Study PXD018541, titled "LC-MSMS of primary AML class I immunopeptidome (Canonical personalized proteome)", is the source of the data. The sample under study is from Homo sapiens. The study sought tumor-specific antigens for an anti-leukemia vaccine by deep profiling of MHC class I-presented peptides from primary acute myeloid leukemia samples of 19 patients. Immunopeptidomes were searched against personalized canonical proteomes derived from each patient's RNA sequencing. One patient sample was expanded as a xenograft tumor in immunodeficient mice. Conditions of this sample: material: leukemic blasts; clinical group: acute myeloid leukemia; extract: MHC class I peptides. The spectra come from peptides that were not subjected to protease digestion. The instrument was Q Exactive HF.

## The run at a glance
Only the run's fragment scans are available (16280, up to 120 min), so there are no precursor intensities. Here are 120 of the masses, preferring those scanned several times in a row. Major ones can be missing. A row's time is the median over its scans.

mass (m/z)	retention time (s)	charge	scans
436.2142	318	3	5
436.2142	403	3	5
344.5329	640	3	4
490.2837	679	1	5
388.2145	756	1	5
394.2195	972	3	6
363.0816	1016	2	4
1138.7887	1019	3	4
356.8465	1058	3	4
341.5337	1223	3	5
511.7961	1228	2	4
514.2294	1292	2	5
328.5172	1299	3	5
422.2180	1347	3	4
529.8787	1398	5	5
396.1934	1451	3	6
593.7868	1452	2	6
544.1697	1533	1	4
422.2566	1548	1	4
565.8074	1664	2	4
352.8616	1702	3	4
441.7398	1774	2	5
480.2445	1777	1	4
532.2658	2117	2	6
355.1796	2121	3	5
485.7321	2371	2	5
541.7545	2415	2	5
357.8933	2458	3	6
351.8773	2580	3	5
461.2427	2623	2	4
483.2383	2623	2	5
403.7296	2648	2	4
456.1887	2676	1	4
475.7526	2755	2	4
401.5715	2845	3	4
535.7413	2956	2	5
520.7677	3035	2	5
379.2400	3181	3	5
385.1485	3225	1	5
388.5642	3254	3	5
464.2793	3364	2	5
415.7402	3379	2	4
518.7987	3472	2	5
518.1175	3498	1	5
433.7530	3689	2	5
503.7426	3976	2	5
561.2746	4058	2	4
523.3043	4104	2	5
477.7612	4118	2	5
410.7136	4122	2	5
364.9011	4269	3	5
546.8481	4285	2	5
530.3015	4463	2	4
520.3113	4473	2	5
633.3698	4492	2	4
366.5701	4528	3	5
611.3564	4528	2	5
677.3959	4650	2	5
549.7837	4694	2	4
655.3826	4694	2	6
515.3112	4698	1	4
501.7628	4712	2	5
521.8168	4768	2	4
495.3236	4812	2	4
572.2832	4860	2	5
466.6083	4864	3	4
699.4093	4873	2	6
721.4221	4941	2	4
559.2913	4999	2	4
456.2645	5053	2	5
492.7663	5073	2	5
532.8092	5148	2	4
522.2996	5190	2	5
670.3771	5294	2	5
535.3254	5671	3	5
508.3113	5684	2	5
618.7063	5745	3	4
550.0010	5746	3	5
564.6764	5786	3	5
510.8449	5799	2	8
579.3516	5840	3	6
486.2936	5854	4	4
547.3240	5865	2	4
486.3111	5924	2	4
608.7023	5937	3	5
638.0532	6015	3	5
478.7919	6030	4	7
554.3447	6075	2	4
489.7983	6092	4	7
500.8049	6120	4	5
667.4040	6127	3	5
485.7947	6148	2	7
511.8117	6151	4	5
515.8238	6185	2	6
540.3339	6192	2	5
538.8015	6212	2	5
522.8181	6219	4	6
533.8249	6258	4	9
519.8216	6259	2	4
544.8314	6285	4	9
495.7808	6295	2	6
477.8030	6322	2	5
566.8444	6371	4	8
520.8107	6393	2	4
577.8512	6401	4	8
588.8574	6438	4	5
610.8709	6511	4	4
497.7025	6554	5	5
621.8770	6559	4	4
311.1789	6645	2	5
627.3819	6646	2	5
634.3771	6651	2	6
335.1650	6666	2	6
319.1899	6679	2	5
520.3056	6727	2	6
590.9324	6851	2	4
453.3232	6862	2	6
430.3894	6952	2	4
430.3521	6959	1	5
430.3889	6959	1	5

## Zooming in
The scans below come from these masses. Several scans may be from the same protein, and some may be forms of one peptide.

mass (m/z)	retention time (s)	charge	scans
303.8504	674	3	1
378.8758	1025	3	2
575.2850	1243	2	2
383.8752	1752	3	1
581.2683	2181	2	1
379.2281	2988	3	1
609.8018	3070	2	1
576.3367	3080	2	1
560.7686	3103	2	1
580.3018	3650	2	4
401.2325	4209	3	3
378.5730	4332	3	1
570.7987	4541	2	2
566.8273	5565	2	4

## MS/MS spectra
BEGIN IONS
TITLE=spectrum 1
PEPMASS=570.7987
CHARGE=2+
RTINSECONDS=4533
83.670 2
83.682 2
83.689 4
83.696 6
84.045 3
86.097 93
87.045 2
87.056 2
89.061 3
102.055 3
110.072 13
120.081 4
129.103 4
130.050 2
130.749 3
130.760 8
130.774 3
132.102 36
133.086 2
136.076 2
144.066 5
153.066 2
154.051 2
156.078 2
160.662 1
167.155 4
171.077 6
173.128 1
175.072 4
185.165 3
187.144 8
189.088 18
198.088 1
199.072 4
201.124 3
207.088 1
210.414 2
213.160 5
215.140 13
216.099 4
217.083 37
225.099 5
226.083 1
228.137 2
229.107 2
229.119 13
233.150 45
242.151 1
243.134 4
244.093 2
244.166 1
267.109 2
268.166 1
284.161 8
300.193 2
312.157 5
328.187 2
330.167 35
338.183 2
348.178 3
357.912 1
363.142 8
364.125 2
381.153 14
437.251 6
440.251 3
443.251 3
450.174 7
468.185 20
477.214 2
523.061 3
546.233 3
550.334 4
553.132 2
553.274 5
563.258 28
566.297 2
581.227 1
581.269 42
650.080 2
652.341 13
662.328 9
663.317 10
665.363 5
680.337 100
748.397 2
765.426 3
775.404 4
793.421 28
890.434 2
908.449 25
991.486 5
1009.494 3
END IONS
Interpretation: NEHSLVIDTL (98%)
From: Prefoldin subunit 2 (PFDN2, Q9UHV9)
Fragment ions: 132.102 = y1, 233.150 = y2, 348.178 = y3, 244.093 = b2, 381.153 = b3, 468.185 = b4, 581.269 = b5, 680.337 = b6, 793.421 = b7, 908.449 = b8, 1009.494 = b9, 215.140 = y2-18, 330.167 = y3-18, 443.251 = y4-18, 440.251 = y8-18(2+), 226.083 = b2-18, 363.142 = b3-18, 364.125 = b3-17, 450.174 = b4-18, 563.258 = b5-18, 662.328 = b6-18, 663.317 = b6-17, 775.404 = b7-18, 890.434 = b8-18, 991.486 = b9-18, 87.056 = a1, 216.099 = a2, 553.274 = a5, 652.341 = a6, 765.426 = a7, 173.128 = SL-28 internal, 185.165 = LV-28 internal, 189.088 = DT-28 internal, 199.072 = DT-18 internal, 201.124 = SL internal, 207.088 = HS-18 internal, 213.160 = LV internal, 217.083 = DT internal, 225.099 = HS internal, 229.119 = ID internal, 267.109 = EH internal, 300.193 = SLV internal, 328.187 = VID internal, 338.183 = HSL internal, 437.251 = HSLV internal, 84.045 = E-18 immonium, 86.097 = L/I immonium, 102.055 = E immonium, 110.072 = H immonium

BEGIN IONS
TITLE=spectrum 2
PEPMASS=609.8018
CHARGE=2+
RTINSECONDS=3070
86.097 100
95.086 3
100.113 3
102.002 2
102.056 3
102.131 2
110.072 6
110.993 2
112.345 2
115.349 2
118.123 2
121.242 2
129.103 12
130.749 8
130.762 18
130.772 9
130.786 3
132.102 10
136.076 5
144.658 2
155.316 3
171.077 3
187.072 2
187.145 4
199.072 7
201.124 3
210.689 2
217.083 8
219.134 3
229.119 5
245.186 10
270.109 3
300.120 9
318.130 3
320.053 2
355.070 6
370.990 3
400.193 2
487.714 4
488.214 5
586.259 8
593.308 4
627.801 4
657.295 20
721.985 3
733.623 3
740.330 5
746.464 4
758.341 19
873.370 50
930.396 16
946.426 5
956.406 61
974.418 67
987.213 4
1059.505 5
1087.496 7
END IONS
Interpretation: RENGEATDTIL (99%)
From: Kelch-like protein 24 (KLHL24, Q6TFL4)
Fragment ions: 132.102 = y1, 245.186 = y2, 400.193 = b3, 586.259 = b5, 657.295 = b6, 758.341 = b7, 873.370 = b8, 974.418 = b9, 487.714 = b9(2+), 1087.496 = b10, 740.330 = b7-18, 956.406 = b9-18, 946.426 = a9, 1059.505 = a10, 187.072 = GE internal, 199.072 = TD-18 internal, 217.083 = TD internal, 300.120 = TDT-18 internal, 318.130 = TDT internal, 86.097 = L/I immonium, 102.056 = E immonium

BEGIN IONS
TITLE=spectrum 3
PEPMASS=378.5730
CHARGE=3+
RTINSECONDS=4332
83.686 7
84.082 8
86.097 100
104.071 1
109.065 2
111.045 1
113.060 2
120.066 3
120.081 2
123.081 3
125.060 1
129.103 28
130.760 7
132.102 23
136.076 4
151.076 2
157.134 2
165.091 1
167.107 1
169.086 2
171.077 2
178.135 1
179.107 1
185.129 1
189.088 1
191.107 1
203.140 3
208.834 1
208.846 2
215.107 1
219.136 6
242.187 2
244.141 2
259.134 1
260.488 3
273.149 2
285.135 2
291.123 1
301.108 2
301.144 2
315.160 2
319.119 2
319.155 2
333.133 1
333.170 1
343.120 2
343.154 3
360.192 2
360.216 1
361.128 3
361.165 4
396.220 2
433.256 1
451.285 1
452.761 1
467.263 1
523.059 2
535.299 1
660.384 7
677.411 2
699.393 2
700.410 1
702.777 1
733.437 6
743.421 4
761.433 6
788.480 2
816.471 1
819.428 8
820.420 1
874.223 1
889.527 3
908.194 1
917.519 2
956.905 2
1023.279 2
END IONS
Interpretation: no confident match

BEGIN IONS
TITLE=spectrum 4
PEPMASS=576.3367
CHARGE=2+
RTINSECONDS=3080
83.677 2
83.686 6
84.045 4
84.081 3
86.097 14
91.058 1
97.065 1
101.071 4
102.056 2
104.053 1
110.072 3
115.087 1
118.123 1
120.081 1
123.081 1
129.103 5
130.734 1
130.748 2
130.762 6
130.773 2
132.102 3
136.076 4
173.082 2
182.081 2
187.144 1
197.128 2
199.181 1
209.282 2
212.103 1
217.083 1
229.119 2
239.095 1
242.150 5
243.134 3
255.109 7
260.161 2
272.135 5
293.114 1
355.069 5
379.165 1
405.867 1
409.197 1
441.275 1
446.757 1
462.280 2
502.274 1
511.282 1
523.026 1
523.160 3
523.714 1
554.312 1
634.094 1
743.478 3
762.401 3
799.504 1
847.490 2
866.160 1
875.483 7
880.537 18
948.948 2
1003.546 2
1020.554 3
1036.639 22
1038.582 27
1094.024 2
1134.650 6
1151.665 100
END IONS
Interpretation: DRHLRTLQI (99%)
From: Endosome-associated-trafficking regulator 1 (ENTR1, Q96C92)
Fragment ions: 132.102 = y1, 260.161 = y2, 743.478 = y6, 880.537 = y7, 1036.639 = y8, 272.135 = b2, 409.197 = b3, 446.757 = b7(2+), 242.150 = y2-18, 243.134 = y2-17, 255.109 = b2-17, 762.401 = b6-17, 875.483 = b7-17, 1003.546 = b8-17, 502.274 = b8-17(2+), 1151.665 = precursor, 84.045 = Q-17 immonium, 86.097 = L/I immonium, 101.071 = Q immonium, 110.072 = H immonium

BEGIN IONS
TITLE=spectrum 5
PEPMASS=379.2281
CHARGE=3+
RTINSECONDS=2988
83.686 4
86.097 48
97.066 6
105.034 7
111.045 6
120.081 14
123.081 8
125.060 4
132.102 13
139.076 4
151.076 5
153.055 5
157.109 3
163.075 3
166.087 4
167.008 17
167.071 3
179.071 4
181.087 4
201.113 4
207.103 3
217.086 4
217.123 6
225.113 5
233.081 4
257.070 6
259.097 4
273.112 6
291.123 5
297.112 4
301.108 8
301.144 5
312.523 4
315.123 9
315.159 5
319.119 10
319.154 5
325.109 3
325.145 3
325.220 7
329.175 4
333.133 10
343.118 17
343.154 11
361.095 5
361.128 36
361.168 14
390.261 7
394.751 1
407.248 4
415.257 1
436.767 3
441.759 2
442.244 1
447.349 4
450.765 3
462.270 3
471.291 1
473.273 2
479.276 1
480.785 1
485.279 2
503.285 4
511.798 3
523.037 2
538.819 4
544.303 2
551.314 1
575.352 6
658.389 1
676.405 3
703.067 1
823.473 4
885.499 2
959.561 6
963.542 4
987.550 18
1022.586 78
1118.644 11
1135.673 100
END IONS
Interpretation: RRFTLRSSL (99%)
From: Zinc finger and BTB domain-containing protein 2 (ZBTB2, Q8N680)
Fragment ions: 132.102 = y1, 462.270 = y4, 575.352 = y5, 676.405 = y6, 823.473 = y7, 157.109 = b2(2+), 658.389 = y6-18, 544.303 = b4-17, 407.248 = b6-17(2+), 450.765 = b7-17(2+), 987.550 = b8-17, 1135.673 = precursor, 86.097 = L/I immonium, 120.081 = F immonium

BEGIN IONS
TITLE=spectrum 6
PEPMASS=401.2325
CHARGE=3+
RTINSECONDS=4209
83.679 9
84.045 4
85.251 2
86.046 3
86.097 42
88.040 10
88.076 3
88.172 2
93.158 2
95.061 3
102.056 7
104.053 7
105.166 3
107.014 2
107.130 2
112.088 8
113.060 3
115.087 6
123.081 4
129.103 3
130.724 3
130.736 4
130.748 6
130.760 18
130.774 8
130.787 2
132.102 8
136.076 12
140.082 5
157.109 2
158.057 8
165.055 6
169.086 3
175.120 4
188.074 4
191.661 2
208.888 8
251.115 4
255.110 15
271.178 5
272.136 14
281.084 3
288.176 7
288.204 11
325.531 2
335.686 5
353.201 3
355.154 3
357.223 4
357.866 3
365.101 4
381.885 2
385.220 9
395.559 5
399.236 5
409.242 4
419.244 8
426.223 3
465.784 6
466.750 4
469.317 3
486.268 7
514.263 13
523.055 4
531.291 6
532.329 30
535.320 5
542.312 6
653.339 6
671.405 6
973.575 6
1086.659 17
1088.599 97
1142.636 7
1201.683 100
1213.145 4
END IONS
Interpretation: DRIERMLRL (99%)
From: Endoplasmin (HSP90B1, P14625)
Fragment ions: 132.102 = y1, 288.204 = y2, 532.329 = y4, 409.242 = y6(2+), 465.784 = y7(2+), 1086.659 = y8, 272.136 = b2, 385.220 = b3, 514.263 = b4, 335.686 = b5(2+), 271.178 = y2-17, 671.405 = y5-17, 535.320 = y8-17(2+), 255.110 = b2-17, 653.339 = b5-17, 88.040 = a1, 357.223 = a3, 486.268 = a4, 395.559 = precursor-17(3+), 1201.683 = precursor, 399.236 = RIE internal, 84.045 = E-18 immonium, 86.097 = L/I immonium, 102.056 = E immonium, 104.053 = M immonium, 112.088 = R-17 immonium

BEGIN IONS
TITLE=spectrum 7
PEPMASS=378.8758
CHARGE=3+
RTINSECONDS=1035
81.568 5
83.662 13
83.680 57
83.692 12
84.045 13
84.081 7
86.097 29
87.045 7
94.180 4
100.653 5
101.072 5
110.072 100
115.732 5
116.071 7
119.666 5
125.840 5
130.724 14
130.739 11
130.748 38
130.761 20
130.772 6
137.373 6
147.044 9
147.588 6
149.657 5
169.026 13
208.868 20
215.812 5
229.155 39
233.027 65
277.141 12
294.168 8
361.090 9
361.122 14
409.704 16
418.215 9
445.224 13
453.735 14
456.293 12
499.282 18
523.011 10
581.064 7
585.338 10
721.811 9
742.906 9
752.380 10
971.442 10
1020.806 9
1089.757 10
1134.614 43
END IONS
Interpretation: HRQQERAPL (99%)
From: Protein HEXIM1 (HEXIM1, O94992)
Fragment ions: 229.155 = y2, 456.293 = y4, 585.338 = y5, 499.282 = y8(2+), 294.168 = b2, 147.588 = b2(2+), 418.215 = b6(2+), 453.735 = b7(2+), 277.141 = b2-17, 409.704 = b6-17(2+), 445.224 = b7-17(2+), 1134.614 = precursor, 84.045 = E-18 immonium, 86.097 = L/I immonium, 101.072 = Q immonium, 110.072 = H immonium

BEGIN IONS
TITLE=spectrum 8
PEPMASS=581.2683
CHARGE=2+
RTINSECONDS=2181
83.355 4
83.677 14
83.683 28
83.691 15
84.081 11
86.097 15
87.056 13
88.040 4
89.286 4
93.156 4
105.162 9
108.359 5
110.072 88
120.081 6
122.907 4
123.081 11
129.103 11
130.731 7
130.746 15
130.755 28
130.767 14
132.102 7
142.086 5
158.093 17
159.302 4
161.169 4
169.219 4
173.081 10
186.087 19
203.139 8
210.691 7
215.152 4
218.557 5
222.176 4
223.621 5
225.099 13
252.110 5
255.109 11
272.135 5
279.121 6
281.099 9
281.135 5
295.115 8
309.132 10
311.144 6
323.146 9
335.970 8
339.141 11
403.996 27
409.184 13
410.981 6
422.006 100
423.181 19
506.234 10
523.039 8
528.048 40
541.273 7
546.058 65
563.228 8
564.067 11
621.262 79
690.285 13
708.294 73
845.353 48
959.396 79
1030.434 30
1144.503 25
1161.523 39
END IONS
Interpretation: DRFSDSHNAL (99%)
From: Nuclear pore membrane glycoprotein 210 (NUP210, Q8TEM1)
Fragment ions: 132.102 = y1, 203.139 = y2, 541.273 = y5, 272.135 = b2, 506.234 = b4, 621.262 = b5, 708.294 = b6, 845.353 = b7, 423.181 = b7(2+), 959.396 = b8, 1030.434 = b9, 255.109 = b2-17, 690.285 = b6-18, 88.040 = a1, 1161.523 = precursor, 158.093 = NA-28 internal, 186.087 = NA internal, 225.099 = SH internal, 252.110 = HN internal, 323.146 = HNA internal, 339.141 = SHN internal, 86.097 = L/I immonium, 87.056 = N immonium, 110.072 = H immonium, 120.081 = F immonium

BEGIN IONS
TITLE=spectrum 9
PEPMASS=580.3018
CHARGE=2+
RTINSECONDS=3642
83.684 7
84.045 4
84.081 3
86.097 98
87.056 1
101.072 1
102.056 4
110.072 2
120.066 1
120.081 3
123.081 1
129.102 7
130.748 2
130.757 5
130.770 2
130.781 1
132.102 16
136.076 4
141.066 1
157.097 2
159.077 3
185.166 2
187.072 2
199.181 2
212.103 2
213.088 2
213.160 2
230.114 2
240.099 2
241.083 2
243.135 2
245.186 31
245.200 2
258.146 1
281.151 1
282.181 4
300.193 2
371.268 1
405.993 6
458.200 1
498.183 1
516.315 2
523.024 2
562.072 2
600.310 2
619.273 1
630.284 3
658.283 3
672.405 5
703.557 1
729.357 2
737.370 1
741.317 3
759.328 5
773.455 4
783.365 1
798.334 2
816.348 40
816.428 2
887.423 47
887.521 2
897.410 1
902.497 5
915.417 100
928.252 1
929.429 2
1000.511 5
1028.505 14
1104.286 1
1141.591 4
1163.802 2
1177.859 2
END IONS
Interpretation: GEDREATGVLL (98%)
From: Transcription elongation factor SPT5 (SUPT5H, O00267)
Fragment ions: 132.102 = y1, 245.186 = y2, 187.072 = b2, 458.200 = b4, 658.283 = b6, 759.328 = b7, 816.348 = b8, 915.417 = b9, 1028.505 = b10, 741.317 = b7-18, 798.334 = b8-18, 897.410 = b9-18, 159.077 = a2, 630.284 = a6, 887.423 = a9, 1000.511 = a10, 129.102 = GV-28 internal, 157.097 = GV internal, 185.166 = VL-28 internal, 212.103 = ATG-18 internal, 213.160 = VL internal, 230.114 = ATG internal, 258.146 = TGV internal, 84.045 = E-18 immonium, 86.097 = L/I immonium, 102.056 = E immonium
Likely also present: QEETGVRVEL (2+), giving 516.315 = y4, 672.405 = y6, 773.455 = y7, 902.497 = y8

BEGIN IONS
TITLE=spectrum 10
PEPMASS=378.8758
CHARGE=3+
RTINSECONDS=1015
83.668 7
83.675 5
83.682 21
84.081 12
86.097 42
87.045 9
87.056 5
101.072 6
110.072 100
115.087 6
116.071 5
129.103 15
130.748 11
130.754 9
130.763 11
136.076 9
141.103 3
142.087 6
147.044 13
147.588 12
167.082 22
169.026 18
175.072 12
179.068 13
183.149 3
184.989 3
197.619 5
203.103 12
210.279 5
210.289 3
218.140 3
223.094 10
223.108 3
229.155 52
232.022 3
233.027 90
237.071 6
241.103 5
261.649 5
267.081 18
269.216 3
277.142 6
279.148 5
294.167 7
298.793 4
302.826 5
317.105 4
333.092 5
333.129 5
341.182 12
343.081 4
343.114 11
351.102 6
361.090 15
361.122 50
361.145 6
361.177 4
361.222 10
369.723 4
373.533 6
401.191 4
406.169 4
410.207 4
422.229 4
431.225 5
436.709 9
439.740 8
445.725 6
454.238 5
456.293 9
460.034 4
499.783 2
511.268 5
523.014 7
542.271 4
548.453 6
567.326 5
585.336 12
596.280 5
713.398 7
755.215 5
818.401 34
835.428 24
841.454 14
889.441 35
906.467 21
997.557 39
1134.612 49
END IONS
Same precursor as scan 7 and at about the same time. Shared peaks include that scan's b2, b2(2+), y2, y4 and y5.
Interpretation: HRQQERAPL (99%)
From: Protein HEXIM1 (HEXIM1, O94992)
Fragment ions: 229.155 = y2, 456.293 = y4, 585.336 = y5, 713.398 = y6, 841.454 = y7, 997.557 = y8, 294.167 = b2, 147.588 = b2(2+), 422.229 = b3, 835.428 = b6, 906.467 = b7, 567.326 = y5-18, 277.142 = b2-17, 203.103 = b3-17(2+), 818.401 = b6-17, 889.441 = b7-17, 1134.612 = precursor, 542.271 = RQQE internal, 86.097 = L/I immonium, 101.072 = Q immonium, 110.072 = H immonium

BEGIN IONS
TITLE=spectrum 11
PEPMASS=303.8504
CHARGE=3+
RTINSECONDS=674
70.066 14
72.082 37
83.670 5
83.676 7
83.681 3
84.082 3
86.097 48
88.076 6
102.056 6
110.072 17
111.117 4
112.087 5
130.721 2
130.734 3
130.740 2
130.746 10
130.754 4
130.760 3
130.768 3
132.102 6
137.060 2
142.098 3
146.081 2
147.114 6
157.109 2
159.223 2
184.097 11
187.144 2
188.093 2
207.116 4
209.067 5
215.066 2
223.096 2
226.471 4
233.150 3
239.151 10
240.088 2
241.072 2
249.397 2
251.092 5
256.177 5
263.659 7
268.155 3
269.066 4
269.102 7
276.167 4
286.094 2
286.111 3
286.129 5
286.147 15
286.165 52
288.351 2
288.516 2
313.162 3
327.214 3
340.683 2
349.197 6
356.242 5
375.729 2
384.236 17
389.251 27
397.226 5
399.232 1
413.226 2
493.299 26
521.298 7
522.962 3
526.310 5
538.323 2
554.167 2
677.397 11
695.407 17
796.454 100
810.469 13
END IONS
Interpretation: VRAGHRTL (99%)
From: Gem-associated protein 5 (GEMIN5, Q8TEQ6)
Fragment ions: 132.102 = y1, 233.150 = y2, 389.251 = y3, 526.310 = y4, 263.659 = y4(2+), 810.469 = y7, 256.177 = b2, 327.214 = b3, 384.236 = b4, 521.298 = b5, 677.397 = b6, 397.226 = y7-17(2+), 239.151 = b2-17, 356.242 = a4, 493.299 = a5, 72.082 = V immonium, 86.097 = L/I immonium, 110.072 = H immonium, 112.087 = R-17 immonium

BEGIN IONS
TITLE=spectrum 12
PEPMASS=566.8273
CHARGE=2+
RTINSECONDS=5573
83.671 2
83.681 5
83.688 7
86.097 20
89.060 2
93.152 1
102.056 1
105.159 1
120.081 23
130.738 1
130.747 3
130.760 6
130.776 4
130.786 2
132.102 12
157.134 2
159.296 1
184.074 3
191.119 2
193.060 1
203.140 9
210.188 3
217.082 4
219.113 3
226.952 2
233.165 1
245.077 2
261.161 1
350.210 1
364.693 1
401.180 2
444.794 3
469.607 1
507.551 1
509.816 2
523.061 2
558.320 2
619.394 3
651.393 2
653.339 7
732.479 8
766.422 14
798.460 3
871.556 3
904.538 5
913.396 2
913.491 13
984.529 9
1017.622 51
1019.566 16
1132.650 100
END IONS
Interpretation: DERLRIFAL (99%)
From: Nuclear pore complex protein Nup98-Nup96 (NUP98, P52948)
Fragment ions: 132.102 = y1, 203.140 = y2, 350.210 = y3, 619.394 = y5, 732.479 = y6, 444.794 = y7(2+), 1017.622 = y8, 245.077 = b2, 401.180 = b3, 871.556 = y7-17, 653.339 = b5-17, 766.422 = b6-17, 913.491 = b7-17, 984.529 = b8-17, 217.082 = a2, 558.320 = precursor-17(2+), 1132.650 = precursor, 191.119 = FA-28 internal, 219.113 = FA internal, 233.165 = IF-28 internal, 261.161 = IF internal, 86.097 = L/I immonium, 102.056 = E immonium, 120.081 = F immonium

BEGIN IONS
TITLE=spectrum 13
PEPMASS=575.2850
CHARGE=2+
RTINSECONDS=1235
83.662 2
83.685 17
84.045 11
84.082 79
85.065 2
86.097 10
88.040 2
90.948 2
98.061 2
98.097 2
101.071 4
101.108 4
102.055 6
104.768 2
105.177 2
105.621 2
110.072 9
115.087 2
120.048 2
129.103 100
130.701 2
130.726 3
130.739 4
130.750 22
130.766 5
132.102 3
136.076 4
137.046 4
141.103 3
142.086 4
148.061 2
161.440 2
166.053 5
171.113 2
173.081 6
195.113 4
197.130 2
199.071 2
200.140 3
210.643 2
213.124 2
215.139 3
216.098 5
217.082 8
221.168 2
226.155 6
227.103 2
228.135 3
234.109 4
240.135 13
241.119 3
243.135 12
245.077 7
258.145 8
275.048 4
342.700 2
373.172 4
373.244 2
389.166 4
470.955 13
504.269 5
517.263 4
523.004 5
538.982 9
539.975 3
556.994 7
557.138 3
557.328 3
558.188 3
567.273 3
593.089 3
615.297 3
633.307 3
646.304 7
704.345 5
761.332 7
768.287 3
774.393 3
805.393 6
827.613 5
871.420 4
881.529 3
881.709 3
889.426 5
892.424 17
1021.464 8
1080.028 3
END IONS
Interpretation: KESTAEKDEL (99%)
From: Endoplasmin (HSP90B1, P14625) (or a close relative)
Fragment ions: 132.102 = y1, 504.269 = y4, 633.307 = y5, 704.345 = y6, 805.393 = y7, 892.424 = y8, 1021.464 = y9, 258.145 = b2, 517.263 = b5, 646.304 = b6, 774.393 = b7, 889.426 = b8, 243.135 = y2-18, 615.297 = y5-18, 240.135 = b2-18, 241.119 = b2-17, 871.420 = b8-18, 101.108 = a1, 373.172 = EKD internal, 389.166 = ESTA internal, 84.045 = E-18 immonium, 84.082 = K-17 immonium, 86.097 = L/I immonium, 88.040 = D immonium, 102.055 = E immonium

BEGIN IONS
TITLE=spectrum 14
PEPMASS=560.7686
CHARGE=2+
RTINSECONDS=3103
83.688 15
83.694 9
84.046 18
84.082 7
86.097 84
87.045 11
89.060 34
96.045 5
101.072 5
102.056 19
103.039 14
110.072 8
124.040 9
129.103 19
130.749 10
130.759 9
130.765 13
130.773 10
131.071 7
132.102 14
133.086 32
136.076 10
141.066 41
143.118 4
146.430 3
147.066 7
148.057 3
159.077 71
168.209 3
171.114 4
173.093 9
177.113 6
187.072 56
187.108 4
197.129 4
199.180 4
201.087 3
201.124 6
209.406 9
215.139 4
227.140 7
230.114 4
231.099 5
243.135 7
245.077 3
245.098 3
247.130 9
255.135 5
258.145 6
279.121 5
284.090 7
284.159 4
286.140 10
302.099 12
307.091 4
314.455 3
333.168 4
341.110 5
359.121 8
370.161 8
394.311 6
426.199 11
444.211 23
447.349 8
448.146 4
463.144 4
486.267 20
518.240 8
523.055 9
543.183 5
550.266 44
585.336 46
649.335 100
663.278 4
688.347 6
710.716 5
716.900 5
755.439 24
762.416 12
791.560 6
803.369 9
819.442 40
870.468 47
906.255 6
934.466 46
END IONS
Interpretation: GEDGIVRM(+15.99)DL (99%)
From: Transcription elongation factor SPT5 (SUPT5H, O00267)
Fragment ions: 132.102 = y1, 247.130 = y2, 550.266 = y4, 649.335 = y5, 762.416 = y6, 819.442 = y7, 934.466 = y8, 187.072 = b2, 302.099 = b3, 359.121 = b4, 486.267 = y4-64, 585.336 = y5-64, 755.439 = y7-64, 870.468 = y8-64, 284.090 = b3-18, 341.110 = b4-18, 159.077 = a2, 143.118 = GI-28 internal, 171.114 = GI internal, 245.077 = ED internal, 286.140 = DGI internal, 518.240 = VRM(+15.99)D internal, 84.046 = E-18 immonium, 86.097 = L/I immonium, 102.056 = E immonium

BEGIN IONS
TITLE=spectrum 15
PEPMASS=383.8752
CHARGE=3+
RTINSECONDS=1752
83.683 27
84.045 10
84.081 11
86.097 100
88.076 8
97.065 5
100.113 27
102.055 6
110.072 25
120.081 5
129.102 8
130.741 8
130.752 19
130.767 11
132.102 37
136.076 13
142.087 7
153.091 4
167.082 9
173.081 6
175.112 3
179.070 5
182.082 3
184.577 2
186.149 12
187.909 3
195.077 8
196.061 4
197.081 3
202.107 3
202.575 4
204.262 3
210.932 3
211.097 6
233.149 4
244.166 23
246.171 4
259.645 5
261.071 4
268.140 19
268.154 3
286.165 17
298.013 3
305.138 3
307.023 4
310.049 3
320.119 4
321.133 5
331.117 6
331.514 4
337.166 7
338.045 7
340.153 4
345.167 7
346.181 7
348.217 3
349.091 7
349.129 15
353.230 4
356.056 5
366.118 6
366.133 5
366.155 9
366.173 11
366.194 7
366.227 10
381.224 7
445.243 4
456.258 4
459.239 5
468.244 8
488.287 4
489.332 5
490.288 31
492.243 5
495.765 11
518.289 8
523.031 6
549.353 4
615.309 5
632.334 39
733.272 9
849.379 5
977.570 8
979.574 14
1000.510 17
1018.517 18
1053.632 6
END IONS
Interpretation: (-17.03)-QRIHNRETL (99%)
From: Zinc finger protein 527 (ZNF527, Q8NB42)
Fragment ions: 132.102 = y1, 233.149 = y2, 268.140 = b2, 381.224 = b3, 259.645 = b4(2+), 459.239 = b7(2+), 1018.517 = b8, 1000.510 = b8-18, 84.045 = a1, 353.230 = a3, 86.097 = L/I immonium, 102.055 = E immonium, 110.072 = H immonium

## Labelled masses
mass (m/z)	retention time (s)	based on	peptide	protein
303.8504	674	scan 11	VRAGHRTL	GEMIN5
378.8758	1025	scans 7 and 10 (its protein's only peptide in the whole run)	HRQQERAPL	HEXIM1 (rests on one peptide)
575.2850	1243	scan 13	KESTAEKDEL	HSP90B1 (or a close relative)
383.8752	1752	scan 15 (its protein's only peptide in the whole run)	(-17.03)-QRIHNRETL	ZNF527 (rests on one peptide)
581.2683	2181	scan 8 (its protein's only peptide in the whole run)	DRFSDSHNAL	NUP210 (rests on one peptide)
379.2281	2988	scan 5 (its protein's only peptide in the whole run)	RRFTLRSSL	ZBTB2 (rests on one peptide)
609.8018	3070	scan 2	RENGEATDTIL	KLHL24
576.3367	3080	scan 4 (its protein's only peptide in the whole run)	DRHLRTLQI	ENTR1 (rests on one peptide)
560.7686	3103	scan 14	GEDGIVRM(+15.99)DL	SUPT5H
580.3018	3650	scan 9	GEDREATGVLL	SUPT5H
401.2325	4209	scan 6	DRIERMLRL	HSP90B1
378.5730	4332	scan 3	unknown	-
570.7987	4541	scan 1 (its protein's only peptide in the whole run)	NEHSLVIDTL	PFDN2 (rests on one peptide)
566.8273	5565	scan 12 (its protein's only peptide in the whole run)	DERLRIFAL	NUP98 (rests on one peptide)

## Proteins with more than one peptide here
- Scans 6 and 13: 2 peptides of Endoplasmin (HSP90B1, P14625). These scans cover residues 737-745 and 794-803 of its 803 residues. 1 of the peptides could also come from a close relative.
- Scans 9 and 14: 2 peptides of Transcription elongation factor SPT5 (SUPT5H, O00267). These scans cover residues 1046-1056 and 1060-1069 of its 1087 residues.